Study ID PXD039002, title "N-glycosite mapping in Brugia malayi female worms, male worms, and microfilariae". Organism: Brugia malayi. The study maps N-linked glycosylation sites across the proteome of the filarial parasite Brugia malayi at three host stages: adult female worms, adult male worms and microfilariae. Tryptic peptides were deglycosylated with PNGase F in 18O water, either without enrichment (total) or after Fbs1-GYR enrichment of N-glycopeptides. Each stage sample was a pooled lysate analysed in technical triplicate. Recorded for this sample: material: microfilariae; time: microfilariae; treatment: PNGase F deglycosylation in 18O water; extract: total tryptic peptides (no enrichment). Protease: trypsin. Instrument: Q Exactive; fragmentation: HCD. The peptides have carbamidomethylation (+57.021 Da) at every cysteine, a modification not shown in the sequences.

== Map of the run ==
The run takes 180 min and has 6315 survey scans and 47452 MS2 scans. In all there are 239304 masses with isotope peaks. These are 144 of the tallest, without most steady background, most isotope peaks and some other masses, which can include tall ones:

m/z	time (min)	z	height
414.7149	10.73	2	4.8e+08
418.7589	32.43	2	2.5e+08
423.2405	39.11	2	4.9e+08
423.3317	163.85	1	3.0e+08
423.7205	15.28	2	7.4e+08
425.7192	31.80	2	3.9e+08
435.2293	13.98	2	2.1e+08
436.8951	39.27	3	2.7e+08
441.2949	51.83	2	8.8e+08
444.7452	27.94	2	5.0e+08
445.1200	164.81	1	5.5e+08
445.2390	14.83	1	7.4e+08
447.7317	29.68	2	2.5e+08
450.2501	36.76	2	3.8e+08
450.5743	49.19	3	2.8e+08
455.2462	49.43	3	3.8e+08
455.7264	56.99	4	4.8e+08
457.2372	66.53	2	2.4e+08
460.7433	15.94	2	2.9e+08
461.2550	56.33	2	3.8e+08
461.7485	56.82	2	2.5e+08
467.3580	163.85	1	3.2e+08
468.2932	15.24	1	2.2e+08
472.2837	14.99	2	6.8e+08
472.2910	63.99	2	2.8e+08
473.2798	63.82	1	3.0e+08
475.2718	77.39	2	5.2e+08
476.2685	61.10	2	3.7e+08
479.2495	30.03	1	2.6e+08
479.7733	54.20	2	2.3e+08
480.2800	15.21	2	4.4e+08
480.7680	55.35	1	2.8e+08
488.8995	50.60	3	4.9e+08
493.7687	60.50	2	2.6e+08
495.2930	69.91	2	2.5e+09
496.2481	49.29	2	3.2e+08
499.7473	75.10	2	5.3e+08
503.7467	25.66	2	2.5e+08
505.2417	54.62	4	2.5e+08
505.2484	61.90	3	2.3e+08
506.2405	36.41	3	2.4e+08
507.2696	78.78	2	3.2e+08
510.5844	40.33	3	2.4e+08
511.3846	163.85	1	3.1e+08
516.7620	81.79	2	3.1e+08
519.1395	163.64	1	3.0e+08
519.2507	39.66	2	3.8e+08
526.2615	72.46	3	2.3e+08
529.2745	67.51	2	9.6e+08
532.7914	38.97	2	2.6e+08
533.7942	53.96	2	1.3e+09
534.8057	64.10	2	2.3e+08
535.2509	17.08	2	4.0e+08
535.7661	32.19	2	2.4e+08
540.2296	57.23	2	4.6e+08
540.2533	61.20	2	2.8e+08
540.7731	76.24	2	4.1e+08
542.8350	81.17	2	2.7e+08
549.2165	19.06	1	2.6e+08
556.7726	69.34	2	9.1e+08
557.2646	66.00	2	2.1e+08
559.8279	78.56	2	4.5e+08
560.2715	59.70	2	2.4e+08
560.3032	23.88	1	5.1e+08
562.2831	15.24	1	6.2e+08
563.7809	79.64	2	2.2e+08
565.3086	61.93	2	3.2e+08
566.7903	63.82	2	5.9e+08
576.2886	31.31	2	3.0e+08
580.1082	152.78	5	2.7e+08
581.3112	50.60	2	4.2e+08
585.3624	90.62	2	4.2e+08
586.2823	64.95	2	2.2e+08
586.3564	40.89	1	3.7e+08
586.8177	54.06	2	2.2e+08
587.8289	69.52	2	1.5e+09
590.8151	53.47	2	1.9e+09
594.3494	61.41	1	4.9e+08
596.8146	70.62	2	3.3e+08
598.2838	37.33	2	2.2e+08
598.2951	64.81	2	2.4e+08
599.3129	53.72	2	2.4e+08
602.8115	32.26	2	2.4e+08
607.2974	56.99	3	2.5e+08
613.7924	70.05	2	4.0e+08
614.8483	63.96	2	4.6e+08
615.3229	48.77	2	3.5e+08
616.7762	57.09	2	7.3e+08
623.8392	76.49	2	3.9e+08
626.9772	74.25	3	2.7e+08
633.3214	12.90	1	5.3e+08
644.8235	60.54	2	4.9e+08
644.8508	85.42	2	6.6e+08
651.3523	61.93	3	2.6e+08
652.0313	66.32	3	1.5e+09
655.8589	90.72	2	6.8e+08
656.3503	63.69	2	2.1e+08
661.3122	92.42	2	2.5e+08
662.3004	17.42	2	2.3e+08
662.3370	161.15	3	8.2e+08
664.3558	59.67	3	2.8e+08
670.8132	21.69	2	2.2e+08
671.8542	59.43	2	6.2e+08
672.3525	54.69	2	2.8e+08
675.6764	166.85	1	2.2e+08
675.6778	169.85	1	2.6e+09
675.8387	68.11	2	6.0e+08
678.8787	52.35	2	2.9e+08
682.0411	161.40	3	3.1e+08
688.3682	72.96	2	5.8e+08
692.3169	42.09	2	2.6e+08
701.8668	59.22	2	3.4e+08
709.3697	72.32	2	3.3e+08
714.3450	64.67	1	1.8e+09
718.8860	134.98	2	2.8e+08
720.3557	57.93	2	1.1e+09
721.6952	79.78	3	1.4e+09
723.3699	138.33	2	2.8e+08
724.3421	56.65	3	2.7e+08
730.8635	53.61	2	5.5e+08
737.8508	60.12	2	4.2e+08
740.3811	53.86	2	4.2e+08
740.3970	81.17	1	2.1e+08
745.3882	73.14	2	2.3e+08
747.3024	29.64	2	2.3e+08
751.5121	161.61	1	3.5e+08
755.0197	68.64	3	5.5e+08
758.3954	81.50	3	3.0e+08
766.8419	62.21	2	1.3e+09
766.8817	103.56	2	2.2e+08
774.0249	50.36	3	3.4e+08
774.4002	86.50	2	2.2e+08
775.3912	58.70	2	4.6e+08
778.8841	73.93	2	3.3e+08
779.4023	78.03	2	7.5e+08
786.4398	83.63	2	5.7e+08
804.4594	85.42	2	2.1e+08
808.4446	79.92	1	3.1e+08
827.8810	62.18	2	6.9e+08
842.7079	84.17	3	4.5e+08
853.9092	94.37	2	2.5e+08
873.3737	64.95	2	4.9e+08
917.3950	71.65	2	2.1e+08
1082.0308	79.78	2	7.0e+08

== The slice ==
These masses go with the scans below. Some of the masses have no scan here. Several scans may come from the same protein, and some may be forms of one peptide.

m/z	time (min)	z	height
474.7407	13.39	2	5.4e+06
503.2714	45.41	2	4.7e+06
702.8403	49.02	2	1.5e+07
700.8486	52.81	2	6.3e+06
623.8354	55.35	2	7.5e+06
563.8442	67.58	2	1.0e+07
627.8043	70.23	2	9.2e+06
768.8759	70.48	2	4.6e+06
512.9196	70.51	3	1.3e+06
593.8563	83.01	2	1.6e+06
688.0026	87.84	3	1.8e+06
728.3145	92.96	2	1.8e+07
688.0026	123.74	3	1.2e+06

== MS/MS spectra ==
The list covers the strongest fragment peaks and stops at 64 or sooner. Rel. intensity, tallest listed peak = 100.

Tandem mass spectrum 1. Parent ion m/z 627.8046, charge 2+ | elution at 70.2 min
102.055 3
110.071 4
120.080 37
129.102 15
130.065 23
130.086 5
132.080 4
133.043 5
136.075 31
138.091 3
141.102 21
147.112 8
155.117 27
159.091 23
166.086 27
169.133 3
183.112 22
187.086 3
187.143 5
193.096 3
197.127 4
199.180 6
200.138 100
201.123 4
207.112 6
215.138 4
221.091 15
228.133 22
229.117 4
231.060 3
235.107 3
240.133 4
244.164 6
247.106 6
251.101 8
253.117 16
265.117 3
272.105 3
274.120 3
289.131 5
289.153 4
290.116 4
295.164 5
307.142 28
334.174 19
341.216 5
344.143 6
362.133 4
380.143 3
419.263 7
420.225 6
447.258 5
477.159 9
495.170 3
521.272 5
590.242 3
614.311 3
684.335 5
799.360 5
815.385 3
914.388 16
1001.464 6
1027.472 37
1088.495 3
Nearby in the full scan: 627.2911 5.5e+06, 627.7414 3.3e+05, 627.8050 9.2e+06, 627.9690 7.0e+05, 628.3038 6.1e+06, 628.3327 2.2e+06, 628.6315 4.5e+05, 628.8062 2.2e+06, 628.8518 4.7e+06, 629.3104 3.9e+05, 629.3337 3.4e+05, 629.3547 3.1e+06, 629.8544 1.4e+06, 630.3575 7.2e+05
Rank 1: NILDDYTICK
Confidence: high, 99%
Other possibilities: none
From: Bm2488 (Bm2488, A0A5S6PHK3)
Assigned peaks: y1 (147.11) | y2 (307.14) | y3 (420.23) | y4 (521.27) | y5 (684.34) | y6 (799.36) | y7 (914.39) | y8 (1027.47) | b2 (228.13) | b3 (341.22) | y1-H2O (129.10) | y1-NH3 (130.09) | y2-H2O (289.13) | y2-NH3 (290.12) | a2 (200.14) | int(TI-CO) (187.14) | int(TI-H2O) (197.13) | int(LD-CO) (201.12) | int(TI) (215.14) | int(LD) (229.12) | int(DD) (231.06) | int(YT-H2O) (247.11) | int(YT) (265.12) | int(IC) (274.12) | int(LDD) (344.14) | int(DYT-H2O) (362.13) | int(DYT) (380.14) | int(DDYT) (495.17) | imm(C(cam)) (133.04) | imm(Y) (136.08)

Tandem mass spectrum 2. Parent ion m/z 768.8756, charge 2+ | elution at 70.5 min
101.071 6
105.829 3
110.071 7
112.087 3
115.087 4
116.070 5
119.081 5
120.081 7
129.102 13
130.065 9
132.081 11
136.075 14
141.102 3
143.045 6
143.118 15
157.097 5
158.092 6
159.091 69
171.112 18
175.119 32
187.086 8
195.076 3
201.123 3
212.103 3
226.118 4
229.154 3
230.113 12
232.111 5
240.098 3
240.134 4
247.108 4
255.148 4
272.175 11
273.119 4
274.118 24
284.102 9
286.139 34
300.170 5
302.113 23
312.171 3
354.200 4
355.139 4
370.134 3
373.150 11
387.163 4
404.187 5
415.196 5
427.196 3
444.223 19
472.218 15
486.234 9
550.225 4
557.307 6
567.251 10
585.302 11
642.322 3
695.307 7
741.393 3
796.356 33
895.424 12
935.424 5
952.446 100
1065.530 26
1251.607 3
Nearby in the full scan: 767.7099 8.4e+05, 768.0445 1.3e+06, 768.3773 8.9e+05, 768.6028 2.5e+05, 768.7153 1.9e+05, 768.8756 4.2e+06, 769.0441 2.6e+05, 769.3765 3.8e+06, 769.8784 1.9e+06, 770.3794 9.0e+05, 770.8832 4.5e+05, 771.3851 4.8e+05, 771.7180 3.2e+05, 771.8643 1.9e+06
Rank 1: VADWIGVTQYNDR
Confidence: high, 99%
Other possibilities: none
From: Eukaryotic translation initiation factor 3 subunit D (bma-eif-3.d, A0A1P6C516)
Assigned peaks: y1 (175.12) | y3 (404.19) | y4 (567.25) | y5 (695.31) | y6 (796.36) | y7 (895.42) | y8 (952.45) | y9 (1065.53) | y10 (1251.61) | b2 (171.11) | b3 (286.14) | b4 (472.22) | b5 (585.30) | b6 (642.32) | b7 (741.39) | y1-NH3 (158.09) | y2-NH3 (273.12) | y3-NH3 (387.16) | y4-NH3 (550.23) | y8-NH3 (935.42) | a2 (143.12) | a4 (444.22) | a5 (557.31) | int(GV-CO) (129.10) | int(GV) (157.10) | int(VT) (201.12) | int(TQ-H2O) (212.10) | int(TQ) (230.11) | int(WI-CO) (272.18) | int(DW-CO) (274.12) | int(WI) (300.17) | int(DW) (302.11) | int(ADW) (373.15) | int(DWI) (415.20) | int(ADWI) (486.23) | imm(Q) (101.07) | imm(R-NH3) (112.09) | imm(Y) (136.08) | imm(W) (159.09)

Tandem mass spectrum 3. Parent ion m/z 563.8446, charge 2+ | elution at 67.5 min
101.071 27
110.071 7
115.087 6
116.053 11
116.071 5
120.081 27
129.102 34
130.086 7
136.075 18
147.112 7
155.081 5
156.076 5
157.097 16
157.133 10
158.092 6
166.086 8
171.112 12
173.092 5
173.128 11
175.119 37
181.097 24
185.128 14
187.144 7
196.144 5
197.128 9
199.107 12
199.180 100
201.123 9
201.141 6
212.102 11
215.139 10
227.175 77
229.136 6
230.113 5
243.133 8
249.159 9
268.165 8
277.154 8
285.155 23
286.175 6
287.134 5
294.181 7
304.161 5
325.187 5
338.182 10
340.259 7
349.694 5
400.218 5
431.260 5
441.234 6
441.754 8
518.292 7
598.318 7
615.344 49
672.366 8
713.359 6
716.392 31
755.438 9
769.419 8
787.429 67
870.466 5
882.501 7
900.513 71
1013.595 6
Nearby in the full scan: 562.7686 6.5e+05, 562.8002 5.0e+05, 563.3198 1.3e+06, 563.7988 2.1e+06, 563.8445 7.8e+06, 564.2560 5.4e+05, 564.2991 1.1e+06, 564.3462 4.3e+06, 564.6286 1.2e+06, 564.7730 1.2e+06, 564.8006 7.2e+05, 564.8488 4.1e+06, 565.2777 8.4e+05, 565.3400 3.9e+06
Rank 1: ILIATPTLER
Confidence: high, 99%
Other possibilities: none
From: Bm2488 (Bm2488, A0A5S6PHK3)
Assigned peaks: y1 (175.12) | y2 (304.16) | y4 (518.29) | y5 (615.34) | y6 (716.39) | y7 (787.43) | y8 (900.51) | y9 (1013.60) | b2 (227.18) | b3 (340.26) | y1-NH3 (158.09) | y2-NH3 (287.13) | y3-NH3 (400.22) | y5-NH3 (598.32) | y6-H2O^2 (349.69) | y7-H2O (769.42) | y8-H2O (882.50) | y8-H2O^2 (441.75) | a2 (199.18) | int(AT-H2O) (155.08) | int(IA-CO) (157.13) | int(TP-CO) (171.11) | int(AT) (173.09) | int(TP-H2O) (181.10) | int(IA) (185.13) | int(TL-CO) (187.14) | int(TL-H2O) (197.13) | int(TP) (199.11) | int(TL) (215.14) | int(LE) (243.13) | int(IAT-H2O) (268.17) | int(IAT) (286.18) | int(PTLE) (441.23)

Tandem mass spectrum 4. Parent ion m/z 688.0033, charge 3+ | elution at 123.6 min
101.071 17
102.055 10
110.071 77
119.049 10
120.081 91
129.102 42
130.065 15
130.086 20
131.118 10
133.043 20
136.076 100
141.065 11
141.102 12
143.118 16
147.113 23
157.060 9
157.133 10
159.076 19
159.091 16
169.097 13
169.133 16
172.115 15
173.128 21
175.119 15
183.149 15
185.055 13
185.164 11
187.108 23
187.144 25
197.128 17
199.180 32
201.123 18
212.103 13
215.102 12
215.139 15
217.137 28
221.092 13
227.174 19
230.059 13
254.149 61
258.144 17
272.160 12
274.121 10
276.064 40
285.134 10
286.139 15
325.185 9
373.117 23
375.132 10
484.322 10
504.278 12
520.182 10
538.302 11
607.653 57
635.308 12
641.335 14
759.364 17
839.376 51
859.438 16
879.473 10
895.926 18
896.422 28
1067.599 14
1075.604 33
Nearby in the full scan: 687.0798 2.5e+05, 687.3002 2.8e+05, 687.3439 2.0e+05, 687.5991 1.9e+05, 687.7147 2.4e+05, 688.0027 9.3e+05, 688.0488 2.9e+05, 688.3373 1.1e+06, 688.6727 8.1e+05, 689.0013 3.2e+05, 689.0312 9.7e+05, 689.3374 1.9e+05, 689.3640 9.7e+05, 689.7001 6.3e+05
Rank 1: ASLLCDVDDTLAFHTQQK
Confidence: fairly high, 90%
Other possibilities: none
From: Bm2488 (Bm2488, A0A5S6PHK3)
Assigned peaks: y1 (147.11) | y4 (504.28) | y5 (641.34) | y7 (859.44) | y14^2 (839.38) | y15^2 (895.93) | y16^3 (635.31) | b2 (159.08) | b3 (272.16) | b7 (759.36) | y1-H2O (129.10) | y1-NH3 (130.09) | y2-NH3 (258.14) | b2-H2O (141.07) | b3-H2O (254.15) | int(CDV) (375.13) | imm(Q) (101.07) | imm(H) (110.07) | imm(F) (120.08) | imm(C(cam)) (133.04) | y15^2 iso1 (896.42)

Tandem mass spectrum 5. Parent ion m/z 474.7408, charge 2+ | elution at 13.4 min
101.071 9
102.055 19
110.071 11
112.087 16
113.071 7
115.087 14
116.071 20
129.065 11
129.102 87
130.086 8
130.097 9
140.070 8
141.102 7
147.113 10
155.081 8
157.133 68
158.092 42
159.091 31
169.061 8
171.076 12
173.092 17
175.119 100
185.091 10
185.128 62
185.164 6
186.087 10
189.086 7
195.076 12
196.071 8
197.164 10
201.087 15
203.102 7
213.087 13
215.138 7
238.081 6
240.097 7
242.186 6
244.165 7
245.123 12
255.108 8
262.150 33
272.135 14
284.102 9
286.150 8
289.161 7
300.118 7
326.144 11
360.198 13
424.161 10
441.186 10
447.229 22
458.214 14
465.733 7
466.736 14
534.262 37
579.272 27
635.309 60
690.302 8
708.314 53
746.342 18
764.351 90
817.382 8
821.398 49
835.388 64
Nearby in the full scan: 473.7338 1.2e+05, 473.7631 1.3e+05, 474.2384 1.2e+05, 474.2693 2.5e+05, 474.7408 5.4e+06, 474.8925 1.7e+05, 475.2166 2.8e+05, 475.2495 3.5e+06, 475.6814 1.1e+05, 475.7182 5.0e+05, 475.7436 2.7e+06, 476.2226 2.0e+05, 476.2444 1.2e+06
Rank 1: IAETSSGQR
Confidence: high, 99%
Other possibilities: none
From: Bm2488 (Bm2488, A0A5S6PHK3)
Assigned peaks: y1 (175.12) | y3 (360.20) | y4 (447.23) | y5 (534.26) | y6 (635.31) | y7 (764.35) | y8 (835.39) | b2 (185.13) | y1-NH3 (158.09) | y2-NH3 (286.15) | y7-H2O (746.34) | y8-H2O (817.38) | a2 (157.13) | p-H2O^2 (465.73) | int(TS-H2O) (171.08) | int(AE-CO) (173.09) | int(GQ) (186.09) | int(TS) (189.09) | int(AE) (201.09) | imm(Q) (101.07) | imm(E) (102.06) | imm(R-NH3) (112.09)

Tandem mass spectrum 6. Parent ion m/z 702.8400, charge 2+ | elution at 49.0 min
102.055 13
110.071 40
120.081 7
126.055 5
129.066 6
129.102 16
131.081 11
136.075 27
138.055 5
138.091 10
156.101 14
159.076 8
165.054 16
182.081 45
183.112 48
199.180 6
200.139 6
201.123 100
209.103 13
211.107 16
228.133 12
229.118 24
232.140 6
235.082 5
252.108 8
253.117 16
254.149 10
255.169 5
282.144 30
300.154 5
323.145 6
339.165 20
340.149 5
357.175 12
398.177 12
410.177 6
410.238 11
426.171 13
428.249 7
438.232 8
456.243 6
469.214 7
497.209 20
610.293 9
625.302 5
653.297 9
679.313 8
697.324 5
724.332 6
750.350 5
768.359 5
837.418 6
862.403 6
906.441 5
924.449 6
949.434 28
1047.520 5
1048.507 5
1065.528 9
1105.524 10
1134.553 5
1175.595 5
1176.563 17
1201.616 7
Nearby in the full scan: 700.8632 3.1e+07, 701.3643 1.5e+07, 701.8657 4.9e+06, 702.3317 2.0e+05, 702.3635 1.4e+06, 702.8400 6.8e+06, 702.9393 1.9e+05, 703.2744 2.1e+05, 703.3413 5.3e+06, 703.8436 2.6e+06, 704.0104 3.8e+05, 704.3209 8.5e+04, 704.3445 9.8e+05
Rank 1: EVAGVSSNHALSAY
Confidence: high, 99%
Other possibilities: none
From: Barrier-to-autointegration factor 1 (Bma-baf-1, A0A0K0J385)
Assigned peaks: y1 (182.08) | y2 (253.12) | y3 (340.15) | y8 (862.40) | y9 (949.43) | y10 (1048.51) | y11 (1105.52) | y12 (1176.56) | b2 (229.12) | b3 (300.15) | b4 (357.18) | b5 (456.24) | b11 (1065.53) | b2-H2O (211.11) | b3-H2O (282.14) | b4-H2O (339.17) | b5-H2O (438.23) | b11-H2O (1047.52) | b12-H2O (1134.55) | a1 (102.06) | a2 (201.12) | a5 (428.25) | int(AG) (129.07) | int(SA-CO) (131.08) | int(SA) (159.08) | int(HA) (209.10) | int(VAG) (228.13) | int(NH) (252.11) | int(NHA) (323.15) | int(SNHA) (410.18) | int(SSNH) (426.17) | imm(H) (110.07) | imm(Y) (136.08)

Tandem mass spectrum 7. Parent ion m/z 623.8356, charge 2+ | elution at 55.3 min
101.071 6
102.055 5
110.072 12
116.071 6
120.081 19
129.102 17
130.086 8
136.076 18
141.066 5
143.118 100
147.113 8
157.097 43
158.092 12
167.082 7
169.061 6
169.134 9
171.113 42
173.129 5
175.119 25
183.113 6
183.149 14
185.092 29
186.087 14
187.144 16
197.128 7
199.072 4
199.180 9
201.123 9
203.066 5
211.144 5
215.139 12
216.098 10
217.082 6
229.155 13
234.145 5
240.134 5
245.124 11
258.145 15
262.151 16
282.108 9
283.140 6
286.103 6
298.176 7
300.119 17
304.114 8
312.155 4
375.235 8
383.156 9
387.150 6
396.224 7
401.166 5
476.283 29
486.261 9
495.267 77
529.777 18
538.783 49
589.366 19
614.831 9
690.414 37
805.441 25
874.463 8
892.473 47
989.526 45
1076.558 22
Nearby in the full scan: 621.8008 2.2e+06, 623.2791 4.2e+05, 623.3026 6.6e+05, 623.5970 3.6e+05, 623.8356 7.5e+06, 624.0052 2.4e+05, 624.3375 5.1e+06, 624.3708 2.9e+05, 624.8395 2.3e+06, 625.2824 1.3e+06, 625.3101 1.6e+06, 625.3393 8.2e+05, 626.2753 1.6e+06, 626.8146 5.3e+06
Rank 1: GISPSDTLTISR
Confidence: high, 99%
Other possibilities: none
From: Bm2488 (Bm2488, A0A5S6PHK3)
Assigned peaks: y1 (175.12) | y2 (262.15) | y3 (375.24) | y4 (476.28) | y5 (589.37) | y6 (690.41) | y7 (805.44) | y8 (892.47) | y9 (989.53) | y9^2 (495.27) | y10 (1076.56) | y10^2 (538.78) | b2 (171.11) | b3 (258.15) | y1-NH3 (158.09) | y2-NH3 (245.12) | y8-H2O (874.46) | y9-H2O^2 (486.26) | y10-H2O^2 (529.78) | b3-H2O (240.13) | a2 (143.12) | p-H2O^2 (614.83) | int(SP-CO) (157.10) | int(SP-H2O) (167.08) | int(IS-CO) (173.13) | int(IS-H2O) (183.11) | int(SP) (185.09) | int(TL-CO) (187.14) | int(TL-H2O) (197.13) | int(DT-H2O) (199.07) | int(IS) (201.12) | int(SD) (203.07) | int(TL) (215.14) | int(DT) (217.08) | int(PSD-H2O) (282.11) | int(SDT-H2O) (286.10) | int(ISP) (298.18) | int(PSD) (300.12) | int(SDT) (304.11) | int(SPSD) (387.15) | int(PSDT) (401.17)

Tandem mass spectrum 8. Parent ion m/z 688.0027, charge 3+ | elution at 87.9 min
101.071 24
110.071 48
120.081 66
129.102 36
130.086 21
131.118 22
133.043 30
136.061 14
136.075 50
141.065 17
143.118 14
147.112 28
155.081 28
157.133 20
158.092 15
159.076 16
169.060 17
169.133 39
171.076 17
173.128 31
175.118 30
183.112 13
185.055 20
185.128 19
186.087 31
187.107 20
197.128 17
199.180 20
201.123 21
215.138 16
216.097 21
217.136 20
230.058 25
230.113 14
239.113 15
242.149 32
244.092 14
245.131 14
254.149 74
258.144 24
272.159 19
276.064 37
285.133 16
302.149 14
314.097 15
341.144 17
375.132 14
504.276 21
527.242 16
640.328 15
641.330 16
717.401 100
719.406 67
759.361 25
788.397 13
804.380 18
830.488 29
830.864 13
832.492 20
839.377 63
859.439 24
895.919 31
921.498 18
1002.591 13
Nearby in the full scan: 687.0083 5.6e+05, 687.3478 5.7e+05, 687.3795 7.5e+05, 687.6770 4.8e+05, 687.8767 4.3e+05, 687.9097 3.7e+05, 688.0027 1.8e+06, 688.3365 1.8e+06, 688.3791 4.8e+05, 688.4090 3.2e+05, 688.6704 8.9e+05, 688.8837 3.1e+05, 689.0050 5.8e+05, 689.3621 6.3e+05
Same precursor as scan 4, but 36 min earlier. Recurring here: that scan's b3, b7, y1, y4, y5, y7, y14^2 and y15^2.
Rank 1: ASLLCDVDDTLAFHTQQK
Confidence: high, 99%
Other possibilities: none
From: Bm2488 (Bm2488, A0A5S6PHK3)
Assigned peaks: y1 (147.11) | y4 (504.28) | y5 (641.33) | y6 (788.40) | y7 (859.44) | y14^2 (839.38) | y15^2 (895.92) | b2 (159.08) | b3 (272.16) | b7 (759.36) | y1-H2O (129.10) | y1-NH3 (130.09) | y2-NH3 (258.14) | y14-NH3^2 (830.86) | b2-H2O (141.07) | b3-H2O (254.15) | int(CDV) (375.13) | imm(Q) (101.07) | imm(H) (110.07) | imm(F) (120.08) | imm(C(cam)) (133.04)

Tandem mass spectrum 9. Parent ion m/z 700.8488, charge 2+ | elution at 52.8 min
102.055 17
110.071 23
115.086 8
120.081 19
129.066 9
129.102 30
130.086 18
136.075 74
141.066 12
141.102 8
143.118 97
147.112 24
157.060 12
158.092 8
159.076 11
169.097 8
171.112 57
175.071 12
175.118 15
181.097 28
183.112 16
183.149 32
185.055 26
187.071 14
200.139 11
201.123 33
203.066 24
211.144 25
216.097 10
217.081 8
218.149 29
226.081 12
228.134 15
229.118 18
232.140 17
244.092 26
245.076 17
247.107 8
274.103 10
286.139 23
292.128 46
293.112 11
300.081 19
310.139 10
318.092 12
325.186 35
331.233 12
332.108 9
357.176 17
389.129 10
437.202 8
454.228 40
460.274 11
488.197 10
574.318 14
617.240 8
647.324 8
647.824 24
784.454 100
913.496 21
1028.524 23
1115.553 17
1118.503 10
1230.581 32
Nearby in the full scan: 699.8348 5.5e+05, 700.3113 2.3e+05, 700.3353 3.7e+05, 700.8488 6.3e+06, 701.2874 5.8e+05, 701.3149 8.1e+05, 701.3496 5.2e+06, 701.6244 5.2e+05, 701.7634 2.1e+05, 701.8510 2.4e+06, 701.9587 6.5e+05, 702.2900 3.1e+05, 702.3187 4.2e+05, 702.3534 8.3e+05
Rank 1: VADSDEPLNEIAK
Confidence: high, 99%
Other possibilities: none
From: Bm2488 (Bm2488, A0A5S6PHK3)
Assigned peaks: y1 (147.11) | y2 (218.15) | y3 (331.23) | y4 (460.27) | y5 (574.32) | y7 (784.45) | y8 (913.50) | y9 (1028.52) | y10 (1115.55) | y11 (1230.58) | b2 (171.11) | b3 (286.14) | b5 (488.20) | b6 (617.24) | y1-H2O (129.10) | y1-NH3 (130.09) | y2-H2O (200.14) | y2-NH3 (201.12) | a2 (143.12) | int(ADS) (274.10) | int(DSD-H2O) (300.08) | int(DSD) (318.09) | int(PLN) (325.19) | int(SDE) (332.11) | int(LNE) (357.18) | int(ADSD) (389.13) | int(EPLN) (454.23) | imm(E) (102.06)

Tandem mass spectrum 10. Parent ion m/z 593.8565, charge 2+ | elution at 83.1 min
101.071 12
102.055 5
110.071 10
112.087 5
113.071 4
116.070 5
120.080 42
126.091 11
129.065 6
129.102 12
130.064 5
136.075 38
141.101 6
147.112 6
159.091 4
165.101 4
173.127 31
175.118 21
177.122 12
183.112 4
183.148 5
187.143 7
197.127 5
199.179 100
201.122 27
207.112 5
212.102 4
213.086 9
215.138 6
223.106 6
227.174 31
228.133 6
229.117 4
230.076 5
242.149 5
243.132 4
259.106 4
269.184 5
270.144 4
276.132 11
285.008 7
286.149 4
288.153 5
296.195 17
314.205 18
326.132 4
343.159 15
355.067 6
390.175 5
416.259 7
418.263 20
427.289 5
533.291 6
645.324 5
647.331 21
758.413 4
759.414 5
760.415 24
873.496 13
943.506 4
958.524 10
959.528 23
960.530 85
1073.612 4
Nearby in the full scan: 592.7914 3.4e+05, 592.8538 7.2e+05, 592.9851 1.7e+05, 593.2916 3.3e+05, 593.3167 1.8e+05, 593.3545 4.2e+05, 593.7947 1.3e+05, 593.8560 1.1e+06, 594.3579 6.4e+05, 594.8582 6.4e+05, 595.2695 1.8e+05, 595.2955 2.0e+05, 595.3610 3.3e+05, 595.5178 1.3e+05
Rank 1: IISLLNDLQR selected as M+2
Confidence: high, 99%
Other possibilities: none
From: Bm2488 (Bm2488, A0A5S6PHK3)
Assigned peaks: y1 (175.12) | y3 (416.26) | y5 (645.32) | y6 (758.41) | y8 (958.52) | b2 (227.17) | b3 (314.21) | b4 (427.29) | y2-NH3 (286.15) | b3-H2O (296.20) | a2 (199.18) | int(LND) (343.16) | imm(Q) (101.07) | imm(R-NH3) (112.09) | y6 iso1 (759.41) | y6 iso2 (760.42) | y8 iso1 (959.53) | y8 iso2 (960.53)

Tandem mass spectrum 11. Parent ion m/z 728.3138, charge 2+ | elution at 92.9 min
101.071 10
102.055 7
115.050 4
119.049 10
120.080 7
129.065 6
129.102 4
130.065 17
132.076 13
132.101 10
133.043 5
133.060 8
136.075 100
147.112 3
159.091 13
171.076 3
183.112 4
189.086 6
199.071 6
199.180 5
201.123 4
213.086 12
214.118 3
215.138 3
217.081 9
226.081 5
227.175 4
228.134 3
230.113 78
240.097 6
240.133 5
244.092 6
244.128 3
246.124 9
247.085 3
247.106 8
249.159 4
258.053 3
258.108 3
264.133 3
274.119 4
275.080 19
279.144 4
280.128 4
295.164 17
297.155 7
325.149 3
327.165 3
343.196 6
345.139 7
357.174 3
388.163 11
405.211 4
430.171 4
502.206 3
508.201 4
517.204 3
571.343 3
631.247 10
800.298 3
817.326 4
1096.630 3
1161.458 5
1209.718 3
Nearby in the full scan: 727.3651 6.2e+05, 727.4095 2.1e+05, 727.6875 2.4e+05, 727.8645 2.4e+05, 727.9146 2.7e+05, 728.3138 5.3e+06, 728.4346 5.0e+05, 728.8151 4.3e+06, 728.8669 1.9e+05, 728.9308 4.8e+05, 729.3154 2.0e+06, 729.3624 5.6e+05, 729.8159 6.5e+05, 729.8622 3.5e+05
Rank 1: NCLNEWSEQYI
Confidence: high, 99%
Other possibilities: none
From: Barrier-to-autointegration factor 1 (Bma-baf-1, A0A0K0J385)
Assigned peaks: y1 (132.10) | y2 (295.16) | b2 (275.08) | b3 (388.16) | b4 (502.21) | b5 (631.25) | b6 (817.33) | b9 (1161.46) | y3-H2O (405.21) | b2-NH3 (258.05) | b6-NH3 (800.30) | a2 (247.09) | int(SEQ) (345.14) | int(LNE) (357.17) | int(NEW) (430.17) | int(SEQY) (508.20) | int(CLNE) (517.20) | imm(Q) (101.07) | imm(E) (102.06) | imm(C(cam)) (133.04) | imm(Y) (136.08) | imm(W) (159.09)

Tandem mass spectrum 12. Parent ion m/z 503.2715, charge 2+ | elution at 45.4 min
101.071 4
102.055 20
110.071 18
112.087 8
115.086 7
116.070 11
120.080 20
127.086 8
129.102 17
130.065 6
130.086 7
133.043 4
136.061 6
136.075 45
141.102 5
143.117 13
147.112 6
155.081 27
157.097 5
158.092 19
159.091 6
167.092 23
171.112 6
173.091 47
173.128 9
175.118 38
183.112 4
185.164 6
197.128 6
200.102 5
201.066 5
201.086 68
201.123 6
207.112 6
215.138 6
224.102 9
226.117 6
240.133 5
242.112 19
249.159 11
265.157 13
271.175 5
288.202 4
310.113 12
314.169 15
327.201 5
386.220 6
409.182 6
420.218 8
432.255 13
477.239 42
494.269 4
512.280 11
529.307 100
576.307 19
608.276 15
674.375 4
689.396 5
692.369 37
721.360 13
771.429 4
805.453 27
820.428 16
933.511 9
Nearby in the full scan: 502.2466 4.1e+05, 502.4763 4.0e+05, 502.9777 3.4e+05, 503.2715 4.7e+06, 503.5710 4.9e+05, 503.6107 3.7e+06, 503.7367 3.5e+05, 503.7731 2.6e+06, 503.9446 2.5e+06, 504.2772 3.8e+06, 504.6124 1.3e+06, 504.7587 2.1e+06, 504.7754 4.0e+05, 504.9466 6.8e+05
Rank 1: AEIYPGSLR
Confidence: high, 99%
Other possibilities: none
From: Bm2488 (Bm2488, A0A5S6PHK3)
Assigned peaks: y1 (175.12) | y2 (288.20) | y4 (432.26) | y5 (529.31) | y5^2 (265.16) | y6 (692.37) | y7 (805.45) | b2 (201.09) | b3 (314.17) | y1-NH3 (158.09) | y2-NH3 (271.18) | y5-NH3 (512.28) | a2 (173.09) | p-H2O^2 (494.27) | int(PG-CO) (127.09) | int(PG) (155.08) | int(SL-CO) (173.13) | int(SL-H2O) (183.11) | int(SL) (201.12) | int(PGS-H2O) (224.10) | int(PGS) (242.11) | imm(E) (102.06) | imm(R-NH3) (112.09) | imm(Y) (136.08)

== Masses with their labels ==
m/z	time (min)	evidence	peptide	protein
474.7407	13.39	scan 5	IAETSSGQR	Bm2488 (A0A5S6PHK3)
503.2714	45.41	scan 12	AEIYPGSLR	Bm2488 (A0A5S6PHK3)
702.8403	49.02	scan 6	EVAGVSSNHALSAY	Bma-baf-1
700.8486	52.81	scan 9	VADSDEPLNEIAK	Bm2488 (A0A5S6PHK3)
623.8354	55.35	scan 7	GISPSDTLTISR	Bm2488 (A0A5S6PHK3)
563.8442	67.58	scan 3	ILIATPTLER	Bm2488 (A0A5S6PHK3)
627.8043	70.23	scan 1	NILDDYTICK	Bm2488 (A0A5S6PHK3)
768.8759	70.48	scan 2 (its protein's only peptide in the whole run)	VADWIGVTQYNDR	bma-eif-3.d (rests on one peptide)
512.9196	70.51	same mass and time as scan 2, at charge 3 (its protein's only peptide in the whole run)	VADWIGVTQYNDR	bma-eif-3.d (rests on one peptide)
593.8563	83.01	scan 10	IISLLNDLQR selected as M+2	Bm2488 (A0A5S6PHK3)
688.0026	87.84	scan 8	ASLLCDVDDTLAFHTQQK	Bm2488 (A0A5S6PHK3)
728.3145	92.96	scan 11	NCLNEWSEQYI	Bma-baf-1
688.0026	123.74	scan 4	ASLLCDVDDTLAFHTQQK	Bm2488 (A0A5S6PHK3)

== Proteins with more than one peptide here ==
- Scans 1, 3, 4, 5, 7, 8, 9, 10 and 12: 8 peptides of Bm2488 (Bm2488, A0A5S6PHK3). These scans cover residues 24-33, 40-67, 98-110, 247-256, 285-293, 319-330 and 378-386 of its 414 residues.
- Scans 6 and 11: 2 peptides of Barrier-to-autointegration factor 1 (Bma-baf-1, A0A0K0J385). These scans cover residues 66-90 of its 90 residues.